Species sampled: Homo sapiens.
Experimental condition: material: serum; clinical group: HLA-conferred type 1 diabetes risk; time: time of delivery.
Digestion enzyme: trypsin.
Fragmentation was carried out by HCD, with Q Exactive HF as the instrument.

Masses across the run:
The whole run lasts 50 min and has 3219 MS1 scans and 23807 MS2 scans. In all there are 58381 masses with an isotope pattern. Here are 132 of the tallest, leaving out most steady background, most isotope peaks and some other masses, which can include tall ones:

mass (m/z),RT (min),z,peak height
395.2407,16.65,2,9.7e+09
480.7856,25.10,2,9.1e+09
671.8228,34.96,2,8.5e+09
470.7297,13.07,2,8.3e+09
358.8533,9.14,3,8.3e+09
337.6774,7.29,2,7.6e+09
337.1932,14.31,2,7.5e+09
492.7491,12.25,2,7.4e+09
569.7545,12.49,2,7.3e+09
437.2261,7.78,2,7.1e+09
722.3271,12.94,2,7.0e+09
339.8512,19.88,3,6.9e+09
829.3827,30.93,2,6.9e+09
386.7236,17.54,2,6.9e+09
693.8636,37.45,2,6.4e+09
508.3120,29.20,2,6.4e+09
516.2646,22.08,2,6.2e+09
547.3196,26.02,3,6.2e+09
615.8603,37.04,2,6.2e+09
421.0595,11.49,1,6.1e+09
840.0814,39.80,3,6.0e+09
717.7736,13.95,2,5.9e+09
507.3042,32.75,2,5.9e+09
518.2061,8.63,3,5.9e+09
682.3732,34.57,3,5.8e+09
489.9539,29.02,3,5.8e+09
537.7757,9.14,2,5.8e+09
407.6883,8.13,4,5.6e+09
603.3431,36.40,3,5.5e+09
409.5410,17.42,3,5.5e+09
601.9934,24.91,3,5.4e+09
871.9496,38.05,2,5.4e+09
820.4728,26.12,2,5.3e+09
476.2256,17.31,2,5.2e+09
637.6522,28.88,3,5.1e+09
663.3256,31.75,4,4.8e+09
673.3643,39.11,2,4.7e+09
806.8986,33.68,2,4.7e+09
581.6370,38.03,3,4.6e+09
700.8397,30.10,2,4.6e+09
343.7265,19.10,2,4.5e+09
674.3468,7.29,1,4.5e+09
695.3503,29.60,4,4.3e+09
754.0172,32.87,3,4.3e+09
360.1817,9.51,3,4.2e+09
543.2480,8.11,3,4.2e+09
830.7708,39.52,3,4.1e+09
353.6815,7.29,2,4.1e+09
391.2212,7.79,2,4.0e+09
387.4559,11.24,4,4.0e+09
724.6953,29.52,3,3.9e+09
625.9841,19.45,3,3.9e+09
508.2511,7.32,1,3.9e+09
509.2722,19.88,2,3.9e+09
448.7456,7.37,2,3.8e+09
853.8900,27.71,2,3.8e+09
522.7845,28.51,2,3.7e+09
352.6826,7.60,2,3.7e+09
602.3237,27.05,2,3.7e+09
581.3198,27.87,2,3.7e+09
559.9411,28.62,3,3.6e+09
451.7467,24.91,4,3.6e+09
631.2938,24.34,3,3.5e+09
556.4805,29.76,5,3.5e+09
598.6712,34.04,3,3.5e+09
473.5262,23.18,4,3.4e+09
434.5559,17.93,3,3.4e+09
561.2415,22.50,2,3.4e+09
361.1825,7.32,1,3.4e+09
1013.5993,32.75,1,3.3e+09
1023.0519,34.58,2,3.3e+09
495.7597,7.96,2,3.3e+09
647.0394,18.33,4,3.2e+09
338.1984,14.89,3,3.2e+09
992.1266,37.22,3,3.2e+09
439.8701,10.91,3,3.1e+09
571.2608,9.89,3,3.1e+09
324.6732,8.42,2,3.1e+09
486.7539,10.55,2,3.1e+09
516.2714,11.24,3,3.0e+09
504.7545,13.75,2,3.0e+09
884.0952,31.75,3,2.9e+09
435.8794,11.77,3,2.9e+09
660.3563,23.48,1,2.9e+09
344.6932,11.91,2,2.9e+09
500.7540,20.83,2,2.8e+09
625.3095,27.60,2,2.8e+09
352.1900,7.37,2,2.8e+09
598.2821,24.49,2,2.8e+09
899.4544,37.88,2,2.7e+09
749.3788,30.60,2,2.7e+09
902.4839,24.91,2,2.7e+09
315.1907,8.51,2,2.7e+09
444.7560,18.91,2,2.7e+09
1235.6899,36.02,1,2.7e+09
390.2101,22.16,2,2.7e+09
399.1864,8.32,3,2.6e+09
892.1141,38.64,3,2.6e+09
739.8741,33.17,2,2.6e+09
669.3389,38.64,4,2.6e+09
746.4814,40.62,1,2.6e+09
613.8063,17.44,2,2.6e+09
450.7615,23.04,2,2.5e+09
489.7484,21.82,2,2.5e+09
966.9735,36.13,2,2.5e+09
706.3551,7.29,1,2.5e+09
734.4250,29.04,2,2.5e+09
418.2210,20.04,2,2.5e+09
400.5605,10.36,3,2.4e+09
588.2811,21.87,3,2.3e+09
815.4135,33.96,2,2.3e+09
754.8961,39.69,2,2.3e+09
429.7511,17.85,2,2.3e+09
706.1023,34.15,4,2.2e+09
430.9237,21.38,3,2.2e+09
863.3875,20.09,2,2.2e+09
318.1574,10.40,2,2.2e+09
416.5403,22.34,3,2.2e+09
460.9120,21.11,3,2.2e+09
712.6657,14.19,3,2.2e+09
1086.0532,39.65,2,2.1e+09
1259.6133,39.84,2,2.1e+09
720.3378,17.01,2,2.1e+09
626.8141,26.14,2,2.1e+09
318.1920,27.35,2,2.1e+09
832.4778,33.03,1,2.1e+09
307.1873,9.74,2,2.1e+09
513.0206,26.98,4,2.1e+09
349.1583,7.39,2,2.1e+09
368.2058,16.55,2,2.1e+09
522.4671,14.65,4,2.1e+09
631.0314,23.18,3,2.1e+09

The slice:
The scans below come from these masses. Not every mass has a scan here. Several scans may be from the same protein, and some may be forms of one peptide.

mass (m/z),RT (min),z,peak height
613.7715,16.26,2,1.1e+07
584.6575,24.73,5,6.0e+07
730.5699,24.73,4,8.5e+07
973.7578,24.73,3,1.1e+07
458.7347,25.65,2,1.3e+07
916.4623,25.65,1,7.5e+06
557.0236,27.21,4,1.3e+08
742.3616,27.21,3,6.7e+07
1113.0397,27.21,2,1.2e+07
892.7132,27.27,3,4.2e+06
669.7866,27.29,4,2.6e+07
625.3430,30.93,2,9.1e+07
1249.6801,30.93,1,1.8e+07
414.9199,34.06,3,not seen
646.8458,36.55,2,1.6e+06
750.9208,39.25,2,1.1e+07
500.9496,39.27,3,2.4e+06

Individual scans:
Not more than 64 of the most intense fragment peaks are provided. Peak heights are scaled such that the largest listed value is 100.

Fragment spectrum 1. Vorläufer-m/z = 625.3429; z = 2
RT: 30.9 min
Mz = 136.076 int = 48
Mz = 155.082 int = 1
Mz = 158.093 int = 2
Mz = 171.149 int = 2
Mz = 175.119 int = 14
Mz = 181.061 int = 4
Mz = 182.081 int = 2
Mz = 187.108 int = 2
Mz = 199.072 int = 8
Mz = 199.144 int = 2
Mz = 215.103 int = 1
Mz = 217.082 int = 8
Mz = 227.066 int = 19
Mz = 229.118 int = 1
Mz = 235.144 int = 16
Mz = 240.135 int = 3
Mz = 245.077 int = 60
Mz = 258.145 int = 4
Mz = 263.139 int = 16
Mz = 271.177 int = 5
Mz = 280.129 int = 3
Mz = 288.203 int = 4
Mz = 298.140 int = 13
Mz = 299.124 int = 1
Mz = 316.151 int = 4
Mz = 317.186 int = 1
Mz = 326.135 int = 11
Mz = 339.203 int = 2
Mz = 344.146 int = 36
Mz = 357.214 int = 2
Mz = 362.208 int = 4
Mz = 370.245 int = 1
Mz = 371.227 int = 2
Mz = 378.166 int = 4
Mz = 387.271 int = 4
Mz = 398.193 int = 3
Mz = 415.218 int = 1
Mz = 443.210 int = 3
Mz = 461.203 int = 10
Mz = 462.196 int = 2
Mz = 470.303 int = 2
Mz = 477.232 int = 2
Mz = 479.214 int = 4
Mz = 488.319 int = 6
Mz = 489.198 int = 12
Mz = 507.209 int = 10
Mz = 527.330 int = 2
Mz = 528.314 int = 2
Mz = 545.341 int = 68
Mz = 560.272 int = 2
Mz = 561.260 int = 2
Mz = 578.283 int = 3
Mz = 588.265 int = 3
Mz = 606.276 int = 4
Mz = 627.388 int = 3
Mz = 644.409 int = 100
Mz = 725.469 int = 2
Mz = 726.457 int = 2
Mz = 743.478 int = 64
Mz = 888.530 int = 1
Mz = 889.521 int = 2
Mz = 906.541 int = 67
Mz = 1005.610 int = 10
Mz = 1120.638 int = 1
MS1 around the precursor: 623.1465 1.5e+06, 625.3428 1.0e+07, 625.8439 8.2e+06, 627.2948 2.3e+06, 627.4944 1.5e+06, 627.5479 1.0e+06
Annotation: y1 at 175.119, y2 at 288.203, y3 at 387.271, y4 at 488.319, y5 at 545.341, y6 at 644.409, y7 at 743.478, y8 at 906.541, y9 at 1005.610, y10 at 1120.638, b2 at 245.077, b3 at 344.146, b4 at 507.209, b5 at 606.276, y1-NH3 at 158.093, y2-NH3 at 271.177, y3-NH3 at 370.245, y5-H2O at 527.330, y5-NH3 at 528.314, y6-NH3 at 627.388, y7-H2O at 725.469, y7-NH3 at 726.457, y8-H2O at 888.530, y8-NH3 at 889.521, b2-H2O at 227.066, b3-H2O at 326.135, b4-H2O at 489.198, b5-H2O at 588.265, a2 at 217.082, a3 at 316.151, a4 at 479.214, a5 at 578.283, int(VV-CO) at 171.149, int(DV-CO) at 187.108, int(VV) at 199.144, int(DV) at 215.103, int(VY-CO) at 235.144, int(VGT-H2O) at 240.135, int(VGT) at 258.145, int(VY) at 263.139, int(VVGT) at 357.214, int(VYV) at 362.208, int(GTVL) at 371.227, int(DVY) at 378.166, int(DVYV) at 477.232, immonium Y at 136.076
Assignment: EDVYVVGTVLR, 0.99

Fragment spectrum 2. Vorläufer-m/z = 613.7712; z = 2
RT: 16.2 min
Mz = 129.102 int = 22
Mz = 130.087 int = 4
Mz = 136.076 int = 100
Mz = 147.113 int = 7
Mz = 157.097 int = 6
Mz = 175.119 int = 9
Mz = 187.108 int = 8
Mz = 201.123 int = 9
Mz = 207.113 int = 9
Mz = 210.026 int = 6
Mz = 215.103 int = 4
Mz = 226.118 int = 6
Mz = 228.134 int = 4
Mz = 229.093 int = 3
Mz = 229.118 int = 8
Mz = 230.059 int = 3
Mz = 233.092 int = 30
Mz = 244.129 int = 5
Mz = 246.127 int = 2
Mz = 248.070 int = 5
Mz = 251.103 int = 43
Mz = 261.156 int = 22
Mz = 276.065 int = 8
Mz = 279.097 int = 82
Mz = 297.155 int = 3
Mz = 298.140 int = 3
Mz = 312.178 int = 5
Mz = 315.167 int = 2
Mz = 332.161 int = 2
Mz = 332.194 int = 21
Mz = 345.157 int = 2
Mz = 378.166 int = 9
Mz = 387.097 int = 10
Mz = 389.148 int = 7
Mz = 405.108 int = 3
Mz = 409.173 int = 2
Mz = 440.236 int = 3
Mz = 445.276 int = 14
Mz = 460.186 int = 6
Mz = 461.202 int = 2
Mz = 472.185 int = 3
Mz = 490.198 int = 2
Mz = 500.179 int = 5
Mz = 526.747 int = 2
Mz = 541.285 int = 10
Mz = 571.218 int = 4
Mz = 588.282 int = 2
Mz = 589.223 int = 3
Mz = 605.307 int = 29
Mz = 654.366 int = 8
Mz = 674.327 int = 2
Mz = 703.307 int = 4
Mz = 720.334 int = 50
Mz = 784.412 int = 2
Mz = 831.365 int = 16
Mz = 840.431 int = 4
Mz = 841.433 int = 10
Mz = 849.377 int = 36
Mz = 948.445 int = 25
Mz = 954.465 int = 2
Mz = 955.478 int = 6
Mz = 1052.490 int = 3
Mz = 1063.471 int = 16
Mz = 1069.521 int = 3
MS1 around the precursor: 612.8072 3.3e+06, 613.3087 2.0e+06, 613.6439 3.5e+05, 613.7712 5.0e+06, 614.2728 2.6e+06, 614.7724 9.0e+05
Annotation: y1 at 147.113, y8 at 849.377, y9 at 948.445, y10 at 1063.471, b2 at 279.097, b3 at 378.166, y1-H2O at 129.102, y1-NH3 at 130.087, y8-H2O at 831.365, a2 at 251.103, int(DV-CO) at 187.108, int(DV) at 215.103, immonium Y at 136.076
Assignment: YDVAAMGQDEK, 0.50

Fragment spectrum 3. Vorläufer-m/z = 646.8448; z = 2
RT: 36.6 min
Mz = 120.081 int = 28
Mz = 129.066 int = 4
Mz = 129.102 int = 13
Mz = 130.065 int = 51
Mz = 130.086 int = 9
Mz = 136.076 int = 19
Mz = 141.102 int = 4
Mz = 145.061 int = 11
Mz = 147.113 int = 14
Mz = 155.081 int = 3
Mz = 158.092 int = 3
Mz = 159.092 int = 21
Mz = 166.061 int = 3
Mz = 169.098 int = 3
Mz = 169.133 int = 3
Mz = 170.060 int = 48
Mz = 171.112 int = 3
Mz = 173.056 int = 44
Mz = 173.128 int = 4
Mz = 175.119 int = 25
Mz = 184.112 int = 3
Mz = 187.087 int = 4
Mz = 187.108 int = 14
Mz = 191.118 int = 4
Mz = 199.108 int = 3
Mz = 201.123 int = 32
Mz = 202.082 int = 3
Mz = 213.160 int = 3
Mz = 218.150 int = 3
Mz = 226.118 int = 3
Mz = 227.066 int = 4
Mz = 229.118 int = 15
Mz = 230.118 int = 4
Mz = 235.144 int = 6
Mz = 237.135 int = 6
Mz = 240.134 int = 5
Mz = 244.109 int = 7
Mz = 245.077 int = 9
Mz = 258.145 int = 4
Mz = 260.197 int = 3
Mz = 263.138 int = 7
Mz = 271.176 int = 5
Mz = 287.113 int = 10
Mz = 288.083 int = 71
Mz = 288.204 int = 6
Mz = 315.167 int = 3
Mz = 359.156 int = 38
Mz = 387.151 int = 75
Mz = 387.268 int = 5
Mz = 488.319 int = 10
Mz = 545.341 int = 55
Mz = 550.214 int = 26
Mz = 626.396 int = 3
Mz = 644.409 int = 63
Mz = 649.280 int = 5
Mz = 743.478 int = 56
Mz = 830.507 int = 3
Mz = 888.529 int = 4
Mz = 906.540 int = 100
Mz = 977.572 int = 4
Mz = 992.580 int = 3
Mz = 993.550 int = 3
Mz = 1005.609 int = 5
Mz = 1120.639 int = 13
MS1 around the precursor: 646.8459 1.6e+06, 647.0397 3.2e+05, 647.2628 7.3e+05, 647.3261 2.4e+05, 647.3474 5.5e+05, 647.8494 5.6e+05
Compared with scan 1, this peptide measures about 43.00 Da heavier. The peaks in common include that scan's y3, y4, y5, y6, y7, y8, y9 and y10. Moved by the same mass: scan 1's b2 to 288.083, b3 to 387.151, b4 to 550.214, b5 to 649.280.
Annotation: y1 at 175.119, y2 at 288.204, y3 at 387.268, y4 at 488.319, y5 at 545.341, y6 at 644.409, y7 at 743.478, y8 at 906.540, y9 at 1005.609, y10 at 1120.639, b1 at 173.056, b2 at 288.083, b3 at 387.151, b4 at 550.214, b5 at 649.280, y1-NH3 at 158.092, y2-NH3 at 271.176, y6-H2O at 626.396, y8-H2O at 888.529, a1 at 145.061, a3 at 359.156, int(TV-CO) at 173.128, int(TV) at 201.123, int(VL) at 213.160, int(VY-CO) at 235.144, int(VGT-H2O) at 240.134, int(VGT) at 258.145, int(VY) at 263.138, immonium Y at 136.076
Assignment: (carb)-EDVYVVGTVLR, 0.90

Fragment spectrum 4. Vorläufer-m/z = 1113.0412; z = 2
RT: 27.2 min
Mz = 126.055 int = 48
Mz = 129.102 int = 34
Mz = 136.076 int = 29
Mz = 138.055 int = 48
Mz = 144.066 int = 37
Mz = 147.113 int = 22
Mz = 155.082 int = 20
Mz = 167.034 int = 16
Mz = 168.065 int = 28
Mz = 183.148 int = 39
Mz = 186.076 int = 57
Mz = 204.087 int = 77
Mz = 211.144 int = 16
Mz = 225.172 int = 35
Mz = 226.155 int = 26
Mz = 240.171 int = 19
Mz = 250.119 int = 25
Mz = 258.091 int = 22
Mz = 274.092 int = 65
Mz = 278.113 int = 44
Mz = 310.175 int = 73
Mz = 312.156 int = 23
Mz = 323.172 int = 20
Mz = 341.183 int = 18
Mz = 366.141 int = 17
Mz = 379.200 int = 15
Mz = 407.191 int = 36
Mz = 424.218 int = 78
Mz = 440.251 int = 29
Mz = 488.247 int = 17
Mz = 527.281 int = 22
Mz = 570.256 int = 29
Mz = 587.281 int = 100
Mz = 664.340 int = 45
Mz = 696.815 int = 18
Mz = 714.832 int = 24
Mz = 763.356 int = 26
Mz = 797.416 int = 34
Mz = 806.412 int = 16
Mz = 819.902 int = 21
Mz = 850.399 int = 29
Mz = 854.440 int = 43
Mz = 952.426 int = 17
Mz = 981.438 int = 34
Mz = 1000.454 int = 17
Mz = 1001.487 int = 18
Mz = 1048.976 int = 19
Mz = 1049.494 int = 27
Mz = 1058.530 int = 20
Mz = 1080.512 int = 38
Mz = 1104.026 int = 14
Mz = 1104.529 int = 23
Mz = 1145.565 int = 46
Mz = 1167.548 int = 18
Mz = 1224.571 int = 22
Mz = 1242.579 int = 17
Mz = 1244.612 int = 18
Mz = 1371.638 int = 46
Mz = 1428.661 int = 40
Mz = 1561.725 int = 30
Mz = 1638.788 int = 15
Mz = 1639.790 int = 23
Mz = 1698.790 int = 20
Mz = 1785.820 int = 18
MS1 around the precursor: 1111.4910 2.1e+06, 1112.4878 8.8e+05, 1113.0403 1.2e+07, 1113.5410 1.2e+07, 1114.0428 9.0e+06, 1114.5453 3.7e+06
Annotation: y1 at 147.113, y2 at 310.175, y3 at 424.218, y4 at 587.281, y6 at 797.416, y7 at 854.440, y9 at 1058.530, y10 at 1145.565, y11 at 1244.612, y14 at 1561.725, y15 at 1698.790, y16 at 1785.820, y18++ at 1000.454, y19++ at 1048.976, b2 at 226.155, b3 at 341.183, b4 at 440.251, b5 at 527.281, b6 at 664.340, b8 at 850.399, b9 at 981.438, b10 at 1080.512, b11 at 1167.548, b12 at 1224.571, b13 at 1371.638, b14 at 1428.661, b14++ at 714.832, b15++ at 763.356, b16 at 1638.788, b16++ at 819.902, y1-H2O at 129.102, y3-NH3 at 407.191, y4-NH3 at 570.256, b3-H2O at 323.172, precursor-H2O++ at 1104.026, precursor-NH3++ at 1104.529, int(GP) at 155.082, int(PI-CO) at 183.148, int(PI) at 211.144, int(YN-CO) at 250.119, int(YN) at 278.113, int(PDV) at 312.156, int(PIYN) at 488.247, immonium Y at 136.076, b16 iso1 at 1639.790
Assignment: KPDVSHGEMVSGFGPIYNYK, 0.99

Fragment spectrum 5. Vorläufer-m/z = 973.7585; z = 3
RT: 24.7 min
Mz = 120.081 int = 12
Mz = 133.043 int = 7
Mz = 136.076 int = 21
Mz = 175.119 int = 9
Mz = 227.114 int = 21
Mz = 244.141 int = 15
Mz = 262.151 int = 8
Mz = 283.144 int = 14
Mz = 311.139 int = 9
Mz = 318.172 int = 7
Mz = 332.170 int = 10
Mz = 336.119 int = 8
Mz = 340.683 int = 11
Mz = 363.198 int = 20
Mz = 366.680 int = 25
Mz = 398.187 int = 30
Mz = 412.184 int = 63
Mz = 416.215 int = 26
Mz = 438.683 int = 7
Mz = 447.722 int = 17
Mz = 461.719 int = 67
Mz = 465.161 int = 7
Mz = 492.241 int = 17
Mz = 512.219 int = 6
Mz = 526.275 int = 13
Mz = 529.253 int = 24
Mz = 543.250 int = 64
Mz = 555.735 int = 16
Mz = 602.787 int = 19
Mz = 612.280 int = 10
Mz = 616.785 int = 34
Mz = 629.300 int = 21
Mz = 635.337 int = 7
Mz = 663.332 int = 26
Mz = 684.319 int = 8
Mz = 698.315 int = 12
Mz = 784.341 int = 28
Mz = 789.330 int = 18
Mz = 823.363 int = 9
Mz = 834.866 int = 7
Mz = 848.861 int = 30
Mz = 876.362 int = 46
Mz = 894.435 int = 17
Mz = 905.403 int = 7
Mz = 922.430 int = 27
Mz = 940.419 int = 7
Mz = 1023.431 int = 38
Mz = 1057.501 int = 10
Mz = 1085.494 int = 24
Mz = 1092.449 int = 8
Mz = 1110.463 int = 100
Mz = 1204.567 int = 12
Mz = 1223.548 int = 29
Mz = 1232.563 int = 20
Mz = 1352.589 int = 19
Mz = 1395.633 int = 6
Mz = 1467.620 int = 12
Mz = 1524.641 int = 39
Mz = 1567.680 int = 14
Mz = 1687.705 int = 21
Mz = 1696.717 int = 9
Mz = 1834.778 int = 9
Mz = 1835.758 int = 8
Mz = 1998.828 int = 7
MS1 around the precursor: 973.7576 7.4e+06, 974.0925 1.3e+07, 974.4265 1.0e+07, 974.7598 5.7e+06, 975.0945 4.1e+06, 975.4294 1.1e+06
Annotation: y1 at 175.119, y2 at 262.151, y3 at 363.198, y4 at 492.241, y5 at 629.300, y6 at 789.330, y7 at 876.362, y7++ at 438.683, y8 at 1023.431, y8++ at 512.219, y9 at 1110.463, y9++ at 555.735, y10 at 1223.548, y10++ at 612.280, y11 at 1352.589, y12 at 1467.620, y13 at 1524.641, y14 at 1687.705, y15 at 1834.778, b2 at 244.141, b5 at 526.275, b6 at 663.332, b6++ at 332.170, b7 at 823.363, b7++ at 412.184, b8 at 922.430, b8++ at 461.719, b9 at 1085.494, b9++ at 543.250, b10 at 1232.563, b10++ at 616.785, b11 at 1395.633, b11++ at 698.315, b13 at 1567.680, b13++ at 784.341, b14 at 1696.717, b14++ at 848.861, b15++ at 905.403, y9-H2O at 1092.449, b2-NH3 at 227.114, a6 at 635.337, a8 at 894.435, a9 at 1057.501, a10 at 1204.567, int(YF-CO) at 283.144, int(YF) at 311.139, int(YGD) at 336.119, int(YGDE) at 465.161, immonium F at 120.081, immonium C(cam) at 133.043, immonium Y at 136.076
Assignment: SRPANHC(cam)VYFYGDEISFSC(cam)HETSR, 0.99

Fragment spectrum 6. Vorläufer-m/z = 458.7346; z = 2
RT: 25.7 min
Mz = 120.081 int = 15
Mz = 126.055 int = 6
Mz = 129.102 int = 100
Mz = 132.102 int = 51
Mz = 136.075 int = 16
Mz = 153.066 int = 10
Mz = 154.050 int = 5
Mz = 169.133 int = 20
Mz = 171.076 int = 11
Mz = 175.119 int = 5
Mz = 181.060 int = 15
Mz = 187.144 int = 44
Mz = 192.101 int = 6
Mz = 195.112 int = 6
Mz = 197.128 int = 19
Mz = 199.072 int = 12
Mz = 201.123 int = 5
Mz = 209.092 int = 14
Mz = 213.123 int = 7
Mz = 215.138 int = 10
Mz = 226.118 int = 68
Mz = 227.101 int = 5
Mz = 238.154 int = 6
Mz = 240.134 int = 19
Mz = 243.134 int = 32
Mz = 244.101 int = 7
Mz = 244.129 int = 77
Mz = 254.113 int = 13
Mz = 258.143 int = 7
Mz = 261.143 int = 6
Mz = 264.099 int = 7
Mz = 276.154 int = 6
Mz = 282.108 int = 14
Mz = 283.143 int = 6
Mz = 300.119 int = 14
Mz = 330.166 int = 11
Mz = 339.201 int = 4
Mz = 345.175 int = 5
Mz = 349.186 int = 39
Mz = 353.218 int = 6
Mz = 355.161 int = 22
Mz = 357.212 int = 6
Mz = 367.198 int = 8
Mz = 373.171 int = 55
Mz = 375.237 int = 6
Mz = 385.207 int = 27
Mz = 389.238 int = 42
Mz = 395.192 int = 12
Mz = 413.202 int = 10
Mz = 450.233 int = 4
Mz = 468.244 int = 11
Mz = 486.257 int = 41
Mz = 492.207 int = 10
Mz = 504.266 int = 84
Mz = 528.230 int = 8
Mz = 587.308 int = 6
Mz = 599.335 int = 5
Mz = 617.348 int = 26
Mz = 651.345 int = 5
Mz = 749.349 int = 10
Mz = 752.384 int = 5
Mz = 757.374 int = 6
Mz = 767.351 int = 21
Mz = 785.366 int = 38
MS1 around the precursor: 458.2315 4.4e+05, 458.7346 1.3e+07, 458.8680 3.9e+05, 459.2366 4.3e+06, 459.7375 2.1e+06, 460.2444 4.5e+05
Annotation: y1 at 132.102, y2 at 261.143, y3 at 389.238, y4 at 504.266, y5 at 617.348, b2 at 199.072, b3 at 300.119, b4 at 413.202, b5 at 528.230, b7 at 785.366, y2-H2O at 243.134, y4-H2O at 486.257, y5-H2O at 599.335, b2-H2O at 181.060, b3-H2O at 282.108, b4-H2O at 395.192, b7-H2O at 767.351, a2 at 171.076, a4 at 385.207, a7 at 757.374, int(TLD) at 330.166, int(DKE-H2O) at 355.161, int(LDK) at 357.212, int(DKE) at 373.171
Assignment: (pyro)-QSTLDKEL, 0.99

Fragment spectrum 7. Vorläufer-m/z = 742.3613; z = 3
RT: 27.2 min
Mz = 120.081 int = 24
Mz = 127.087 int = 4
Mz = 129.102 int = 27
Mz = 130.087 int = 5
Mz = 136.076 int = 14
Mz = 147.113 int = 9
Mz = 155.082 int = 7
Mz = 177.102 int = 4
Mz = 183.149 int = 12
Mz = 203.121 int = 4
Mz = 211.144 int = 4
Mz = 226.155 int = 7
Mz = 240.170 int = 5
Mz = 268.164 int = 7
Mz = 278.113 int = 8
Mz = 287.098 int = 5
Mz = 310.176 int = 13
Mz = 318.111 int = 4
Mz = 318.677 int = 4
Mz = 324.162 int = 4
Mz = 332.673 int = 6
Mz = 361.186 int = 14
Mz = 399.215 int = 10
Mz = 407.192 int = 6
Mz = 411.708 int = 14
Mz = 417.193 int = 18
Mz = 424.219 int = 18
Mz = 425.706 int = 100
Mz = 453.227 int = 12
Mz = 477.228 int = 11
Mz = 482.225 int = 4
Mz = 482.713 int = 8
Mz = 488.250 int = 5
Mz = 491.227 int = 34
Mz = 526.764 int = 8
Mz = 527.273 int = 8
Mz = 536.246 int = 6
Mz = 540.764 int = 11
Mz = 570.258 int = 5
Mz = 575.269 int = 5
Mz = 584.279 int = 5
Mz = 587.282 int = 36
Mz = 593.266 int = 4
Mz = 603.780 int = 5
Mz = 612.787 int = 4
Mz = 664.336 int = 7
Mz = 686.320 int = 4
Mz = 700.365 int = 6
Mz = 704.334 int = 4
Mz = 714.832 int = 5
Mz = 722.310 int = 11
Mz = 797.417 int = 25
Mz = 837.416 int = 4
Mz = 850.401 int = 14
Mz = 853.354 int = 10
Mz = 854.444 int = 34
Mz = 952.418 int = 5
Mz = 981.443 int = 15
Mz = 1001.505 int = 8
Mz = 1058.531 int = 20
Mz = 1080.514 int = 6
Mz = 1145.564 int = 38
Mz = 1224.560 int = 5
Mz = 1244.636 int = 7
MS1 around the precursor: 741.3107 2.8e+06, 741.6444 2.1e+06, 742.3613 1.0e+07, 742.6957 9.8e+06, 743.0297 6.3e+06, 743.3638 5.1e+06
Same neutral mass as scan 4, at another charge and at about the same time. Shared peaks include that scan's y2, y3, y4, y6, y7, y9, y10 and y11.
Annotation: y1 at 147.113, y2 at 310.176, y3 at 424.219, y4 at 587.282, y5 at 700.365, y6 at 797.417, y6++ at 399.215, y7 at 854.444, y8 at 1001.505, y9 at 1058.531, y10 at 1145.564, y11 at 1244.636, b2 at 226.155, b6 at 664.336, b6++ at 332.673, b7++ at 361.186, b8 at 850.401, b8++ at 425.706, b9 at 981.443, b9++ at 491.227, b10 at 1080.514, b10++ at 540.764, b11++ at 584.279, b12 at 1224.560, b12++ at 612.787, b13++ at 686.320, b14++ at 714.832, y1-H2O at 129.102, y1-NH3 at 130.087, y3-NH3 at 407.192, y4-NH3 at 570.258, y7-NH3 at 837.416, b6-NH3++ at 324.162, b7-NH3 at 704.334, b8-NH3++ at 417.193, b9-H2O++ at 482.225, b9-NH3++ at 482.713, b11-H2O++ at 575.269, b12-H2O++ at 603.780, int(GP-CO) at 127.087, int(GP) at 155.082, int(PI-CO) at 183.149, int(PI) at 211.144, int(GPI) at 268.164, int(YN) at 278.113, int(GEM) at 318.111, int(PIYN) at 488.250, int(PDVSH) at 536.246, int(PDVSHG) at 593.266, immonium F at 120.081, immonium Y at 136.076
Assignment: KPDVSHGEMVSGFGPIYNYK, 0.99

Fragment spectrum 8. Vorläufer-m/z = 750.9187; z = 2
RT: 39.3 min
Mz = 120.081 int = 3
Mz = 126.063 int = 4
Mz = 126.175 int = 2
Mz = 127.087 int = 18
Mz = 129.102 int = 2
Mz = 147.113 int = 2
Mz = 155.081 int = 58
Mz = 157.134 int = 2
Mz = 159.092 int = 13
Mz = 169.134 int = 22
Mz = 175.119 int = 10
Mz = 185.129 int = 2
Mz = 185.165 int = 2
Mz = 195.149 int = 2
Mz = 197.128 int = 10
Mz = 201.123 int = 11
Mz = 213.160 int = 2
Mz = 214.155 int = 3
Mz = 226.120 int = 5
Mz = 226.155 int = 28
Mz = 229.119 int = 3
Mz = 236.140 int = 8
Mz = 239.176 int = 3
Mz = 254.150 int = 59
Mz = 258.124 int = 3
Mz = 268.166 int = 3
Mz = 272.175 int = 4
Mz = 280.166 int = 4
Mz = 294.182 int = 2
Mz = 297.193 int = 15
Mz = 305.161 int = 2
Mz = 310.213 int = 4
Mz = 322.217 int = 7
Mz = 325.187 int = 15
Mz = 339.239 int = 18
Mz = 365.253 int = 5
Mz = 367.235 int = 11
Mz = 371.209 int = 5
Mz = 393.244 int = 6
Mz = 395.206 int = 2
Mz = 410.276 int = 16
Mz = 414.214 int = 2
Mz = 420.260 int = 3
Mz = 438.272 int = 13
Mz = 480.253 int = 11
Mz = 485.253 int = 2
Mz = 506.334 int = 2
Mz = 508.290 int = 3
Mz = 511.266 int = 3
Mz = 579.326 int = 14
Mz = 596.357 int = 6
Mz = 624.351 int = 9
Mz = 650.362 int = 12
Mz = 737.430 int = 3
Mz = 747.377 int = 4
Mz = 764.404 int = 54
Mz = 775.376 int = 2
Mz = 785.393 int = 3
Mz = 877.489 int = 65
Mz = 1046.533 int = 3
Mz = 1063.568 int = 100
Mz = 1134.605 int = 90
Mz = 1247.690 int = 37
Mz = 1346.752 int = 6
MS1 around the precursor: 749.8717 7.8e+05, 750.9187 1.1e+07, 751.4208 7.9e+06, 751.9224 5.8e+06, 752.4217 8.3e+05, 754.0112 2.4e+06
Annotation: y1 at 175.119, y4 at 480.253, y5 at 579.326, y6 at 650.362, y7 at 764.404, y8 at 877.489, y9 at 1063.568, y10 at 1134.605, y11 at 1247.690, y12 at 1346.752, b2 at 155.081, b3 at 254.150, b4 at 367.235, b5 at 438.272, b6 at 624.351, b7 at 737.430, y2-NH3 at 305.161, y7-NH3 at 747.377, y9-NH3 at 1046.533, b3-H2O at 236.140, b5-H2O at 420.260, a2 at 127.087, a3 at 226.155, a4 at 339.239, a5 at 410.276, a6 at 596.357, int(LA-CO) at 157.134, int(PV-CO) at 169.134, int(LA) at 185.129, int(VL-CO) at 185.165, int(PV) at 197.128, int(VL) at 213.160, int(AW) at 258.124, int(PVL) at 310.213, int(LAW) at 371.209, int(WIN) at 414.214, int(AWIN) at 485.253, immonium F at 120.081, immonium W at 159.092
Assignment: GPVLAWINAVSAFR, 0.99

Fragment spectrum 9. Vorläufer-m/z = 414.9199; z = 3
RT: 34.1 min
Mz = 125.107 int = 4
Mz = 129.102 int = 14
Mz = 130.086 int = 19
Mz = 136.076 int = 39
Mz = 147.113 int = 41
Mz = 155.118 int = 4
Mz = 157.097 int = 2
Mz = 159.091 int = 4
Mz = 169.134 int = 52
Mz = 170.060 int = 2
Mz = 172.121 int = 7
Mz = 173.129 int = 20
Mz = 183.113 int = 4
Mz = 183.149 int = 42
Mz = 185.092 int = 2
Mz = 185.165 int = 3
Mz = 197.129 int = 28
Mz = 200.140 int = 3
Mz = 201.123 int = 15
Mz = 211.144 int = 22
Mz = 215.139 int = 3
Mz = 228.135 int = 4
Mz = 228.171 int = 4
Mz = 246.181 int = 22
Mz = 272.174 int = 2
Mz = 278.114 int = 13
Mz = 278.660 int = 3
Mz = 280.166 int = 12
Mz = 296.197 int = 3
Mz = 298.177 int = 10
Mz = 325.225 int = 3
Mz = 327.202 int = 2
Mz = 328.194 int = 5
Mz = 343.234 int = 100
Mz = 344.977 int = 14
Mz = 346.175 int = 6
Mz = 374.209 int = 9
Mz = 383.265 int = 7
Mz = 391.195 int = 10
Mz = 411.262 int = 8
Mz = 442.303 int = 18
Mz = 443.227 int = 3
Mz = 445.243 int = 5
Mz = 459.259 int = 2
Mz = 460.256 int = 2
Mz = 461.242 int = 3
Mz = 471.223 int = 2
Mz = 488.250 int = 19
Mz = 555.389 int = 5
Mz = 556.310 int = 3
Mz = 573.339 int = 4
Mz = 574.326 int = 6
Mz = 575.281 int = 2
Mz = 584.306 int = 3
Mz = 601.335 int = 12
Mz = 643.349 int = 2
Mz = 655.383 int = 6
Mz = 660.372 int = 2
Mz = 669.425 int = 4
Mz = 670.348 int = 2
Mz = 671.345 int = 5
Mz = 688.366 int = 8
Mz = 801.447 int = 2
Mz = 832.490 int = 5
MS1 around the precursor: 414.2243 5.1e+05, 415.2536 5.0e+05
Annotation: y1 at 147.113, y2 at 246.181, y3 at 343.234, y3++ at 172.121, y4 at 442.303, y5 at 555.389, y6 at 669.425, y7 at 832.490, b2 at 201.123, b3 at 298.177, b4 at 411.262, b5 at 574.326, b6 at 688.366, b7 at 801.447, y1-H2O at 129.102, y1-NH3 at 130.086, y2-H2O at 228.171, y3-H2O at 325.225, b2-H2O at 183.113, b3-H2O at 280.166, b5-H2O at 556.310, b6-H2O at 670.348, b6-NH3 at 671.345, a2 at 173.129, a4 at 383.265, a6 at 660.372, int(SP-CO) at 157.097, int(VP-CO) at 169.134, int(PI-CO) at 183.149, int(SP) at 185.092, int(VP) at 197.129, int(NL-CO) at 200.140, int(PI) at 211.144, int(NL) at 228.135, int(YN) at 278.114, int(VPV) at 296.197, int(NLV) at 327.202, int(PIY) at 374.209, int(IYN) at 391.195, int(SPIY) at 461.242, int(PIYN) at 488.250, int(PIYNL) at 601.335, immonium Y at 136.076
Assignment: LSPIYNLVPVK, 0.99

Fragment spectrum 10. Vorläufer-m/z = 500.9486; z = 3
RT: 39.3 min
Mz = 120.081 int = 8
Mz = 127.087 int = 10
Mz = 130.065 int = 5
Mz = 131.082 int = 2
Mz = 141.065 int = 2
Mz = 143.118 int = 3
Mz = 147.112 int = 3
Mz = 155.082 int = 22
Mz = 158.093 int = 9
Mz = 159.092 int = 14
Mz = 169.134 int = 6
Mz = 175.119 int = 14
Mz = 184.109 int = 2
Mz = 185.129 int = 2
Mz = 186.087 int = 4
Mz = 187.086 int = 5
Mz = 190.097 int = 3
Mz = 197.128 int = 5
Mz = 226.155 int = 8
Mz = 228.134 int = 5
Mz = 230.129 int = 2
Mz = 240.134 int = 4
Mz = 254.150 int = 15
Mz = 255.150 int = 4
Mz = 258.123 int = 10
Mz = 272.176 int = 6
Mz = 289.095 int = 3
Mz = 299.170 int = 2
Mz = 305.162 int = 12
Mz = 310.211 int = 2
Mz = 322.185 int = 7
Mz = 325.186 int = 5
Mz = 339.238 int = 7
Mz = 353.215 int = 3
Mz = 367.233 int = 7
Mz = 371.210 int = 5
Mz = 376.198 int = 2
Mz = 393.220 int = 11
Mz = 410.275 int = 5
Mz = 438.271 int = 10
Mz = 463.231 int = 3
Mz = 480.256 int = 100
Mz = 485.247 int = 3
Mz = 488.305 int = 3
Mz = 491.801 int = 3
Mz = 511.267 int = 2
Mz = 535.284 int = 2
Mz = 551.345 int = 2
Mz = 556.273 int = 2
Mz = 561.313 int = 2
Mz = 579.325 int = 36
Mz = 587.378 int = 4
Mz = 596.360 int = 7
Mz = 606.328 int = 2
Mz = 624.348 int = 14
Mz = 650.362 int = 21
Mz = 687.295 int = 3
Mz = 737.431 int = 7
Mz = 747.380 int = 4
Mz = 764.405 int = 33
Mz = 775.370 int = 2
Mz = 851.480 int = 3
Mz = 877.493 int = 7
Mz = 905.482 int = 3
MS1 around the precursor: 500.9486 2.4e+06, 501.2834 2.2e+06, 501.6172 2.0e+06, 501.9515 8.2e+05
The same neutral mass as scan 8, at another charge and at about the same time. The peaks in common include scan 8's b6, b7, y1, y4, y5, y6, y7 and y8.
Annotation: y1 at 175.119, y2 at 322.185, y3 at 393.220, y4 at 480.256, y5 at 579.325, y6 at 650.362, y7 at 764.405, y8 at 877.493, b2 at 155.082, b3 at 254.150, b4 at 367.233, b5 at 438.271, b6 at 624.348, b7 at 737.431, b8 at 851.480, y1-NH3 at 158.093, y2-NH3 at 305.162, y3-NH3 at 376.198, y4-NH3 at 463.231, y5-H2O at 561.313, y7-NH3 at 747.380, b9-NH3 at 905.482, a2 at 127.087, a3 at 226.155, a4 at 339.238, a5 at 410.275, int(PV-CO) at 169.134, int(LA) at 185.129, int(NA) at 186.087, int(PV) at 197.128, int(IN) at 228.134, int(AW-CO) at 230.129, int(AW) at 258.123, int(INA) at 299.170, int(PVL) at 310.211, int(LAW) at 371.210, int(AWIN) at 485.247, immonium F at 120.081, immonium W at 159.092
Assignment: GPVLAWINAVSAFR, 0.99

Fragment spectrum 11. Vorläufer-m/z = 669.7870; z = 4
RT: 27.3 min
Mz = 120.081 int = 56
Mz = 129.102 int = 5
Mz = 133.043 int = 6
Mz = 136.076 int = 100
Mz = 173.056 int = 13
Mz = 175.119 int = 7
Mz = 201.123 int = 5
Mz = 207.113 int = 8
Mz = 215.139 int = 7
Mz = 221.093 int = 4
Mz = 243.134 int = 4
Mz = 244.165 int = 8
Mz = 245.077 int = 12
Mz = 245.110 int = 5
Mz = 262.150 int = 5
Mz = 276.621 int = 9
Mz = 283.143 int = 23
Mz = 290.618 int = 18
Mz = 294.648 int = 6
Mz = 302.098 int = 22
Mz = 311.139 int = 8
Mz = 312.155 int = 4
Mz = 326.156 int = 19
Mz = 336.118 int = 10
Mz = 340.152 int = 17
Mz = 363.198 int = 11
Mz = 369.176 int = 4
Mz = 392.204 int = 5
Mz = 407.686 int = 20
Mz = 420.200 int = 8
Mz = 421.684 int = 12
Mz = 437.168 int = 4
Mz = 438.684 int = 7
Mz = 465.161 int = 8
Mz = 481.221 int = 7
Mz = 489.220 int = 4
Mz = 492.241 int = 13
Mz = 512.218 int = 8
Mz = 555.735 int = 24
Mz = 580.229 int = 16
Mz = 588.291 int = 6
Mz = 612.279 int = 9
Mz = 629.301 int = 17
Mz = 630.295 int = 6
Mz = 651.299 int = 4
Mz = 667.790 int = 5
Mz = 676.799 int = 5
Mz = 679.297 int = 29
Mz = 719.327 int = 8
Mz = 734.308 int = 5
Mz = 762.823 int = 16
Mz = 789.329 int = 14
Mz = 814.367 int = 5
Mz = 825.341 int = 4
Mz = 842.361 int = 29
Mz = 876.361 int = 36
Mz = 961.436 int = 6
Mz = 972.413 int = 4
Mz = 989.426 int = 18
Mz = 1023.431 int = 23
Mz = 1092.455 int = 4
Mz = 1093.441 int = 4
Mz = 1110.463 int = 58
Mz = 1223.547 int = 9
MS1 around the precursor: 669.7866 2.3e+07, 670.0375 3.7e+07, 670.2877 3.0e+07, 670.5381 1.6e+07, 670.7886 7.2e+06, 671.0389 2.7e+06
Against scan 5, the neutral mass is about 243.13 Da lighter. Recurring here: scan 5's y7, y7++, y8, y8++, y9, y9++, y10 and y10++. Shifted by that mass, divided by the ion's charge: scan 5's b5 to 283.143 (b3 here), b6 to 420.200 (b4 here), b7 to 580.229 (b5 here), b7++ to 290.618 (b5++ here), b8 to 679.297 (b6 here).
Annotation: y1 at 175.119, y2 at 262.150, y3 at 363.198, y4 at 492.241, y5 at 629.301, y6 at 789.329, y7 at 876.361, y7++ at 438.684, y8 at 1023.431, y8++ at 512.218, y9 at 1110.463, y9++ at 555.735, y10 at 1223.547, y10++ at 612.279, y11++ at 676.799, y12++ at 734.308, y13++ at 762.823, b3 at 283.143, b4 at 420.200, b5 at 580.229, b5++ at 290.618, b6 at 679.297, b6++ at 340.152, b7 at 842.361, b7++ at 421.684, b8 at 989.426, y9-H2O at 1092.455, y9-NH3 at 1093.441, y11-H2O++ at 667.790, b7-NH3 at 825.341, a4 at 392.204, a6 at 651.299, a7 at 814.367, a8 at 961.436, int(GD) at 173.056, int(IS) at 201.123, int(EI-CO) at 215.139, int(YG) at 221.093, int(EI) at 243.134, int(DE) at 245.077, int(GDE) at 302.098, int(YF) at 311.139, int(YGD) at 336.118, int(YGDE) at 465.161, immonium F at 120.081, immonium C(cam) at 133.043, immonium Y at 136.076
Assignment: PANHC(cam)VYFYGDEISFSC(cam)HETSR, 0.99

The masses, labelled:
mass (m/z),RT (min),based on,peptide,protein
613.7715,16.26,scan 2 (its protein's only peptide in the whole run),YDVAAMGQDEK (uncertain),"MAGEB6B, if the peptide is right (rests on one peptide)"
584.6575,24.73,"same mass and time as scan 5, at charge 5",SRPANHC(cam)VYFYGDEISFSC(cam)HETSR,C4BPA
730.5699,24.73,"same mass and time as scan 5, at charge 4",SRPANHC(cam)VYFYGDEISFSC(cam)HETSR,C4BPA
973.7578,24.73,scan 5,SRPANHC(cam)VYFYGDEISFSC(cam)HETSR,C4BPA
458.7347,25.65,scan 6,(pyro)-QSTLDKEL,C4BPA
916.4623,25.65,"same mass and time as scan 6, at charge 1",(pyro)-QSTLDKEL,C4BPA
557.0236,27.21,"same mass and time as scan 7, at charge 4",KPDVSHGEMVSGFGPIYNYK,C4BPA
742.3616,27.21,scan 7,KPDVSHGEMVSGFGPIYNYK,C4BPA
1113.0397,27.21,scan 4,KPDVSHGEMVSGFGPIYNYK,C4BPA
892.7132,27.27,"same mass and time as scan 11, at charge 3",PANHC(cam)VYFYGDEISFSC(cam)HETSR,C4BPA
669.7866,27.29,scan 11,PANHC(cam)VYFYGDEISFSC(cam)HETSR,C4BPA
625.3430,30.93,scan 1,EDVYVVGTVLR,C4BPA
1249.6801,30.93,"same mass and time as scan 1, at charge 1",EDVYVVGTVLR,C4BPA
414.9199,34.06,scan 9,LSPIYNLVPVK,C9
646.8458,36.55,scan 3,(carb)-EDVYVVGTVLR,C4BPA
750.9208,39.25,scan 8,GPVLAWINAVSAFR,CNDP1
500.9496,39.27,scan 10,GPVLAWINAVSAFR,CNDP1

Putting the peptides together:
- Scans 1, 3, 4, 5, 6, 7 and 11: 5 peptides of C4b-binding protein alpha chain (C4BPA, P04003). These scans cover residues 241-260, 319-329, 381-404 and 590-597 of its 597 residues.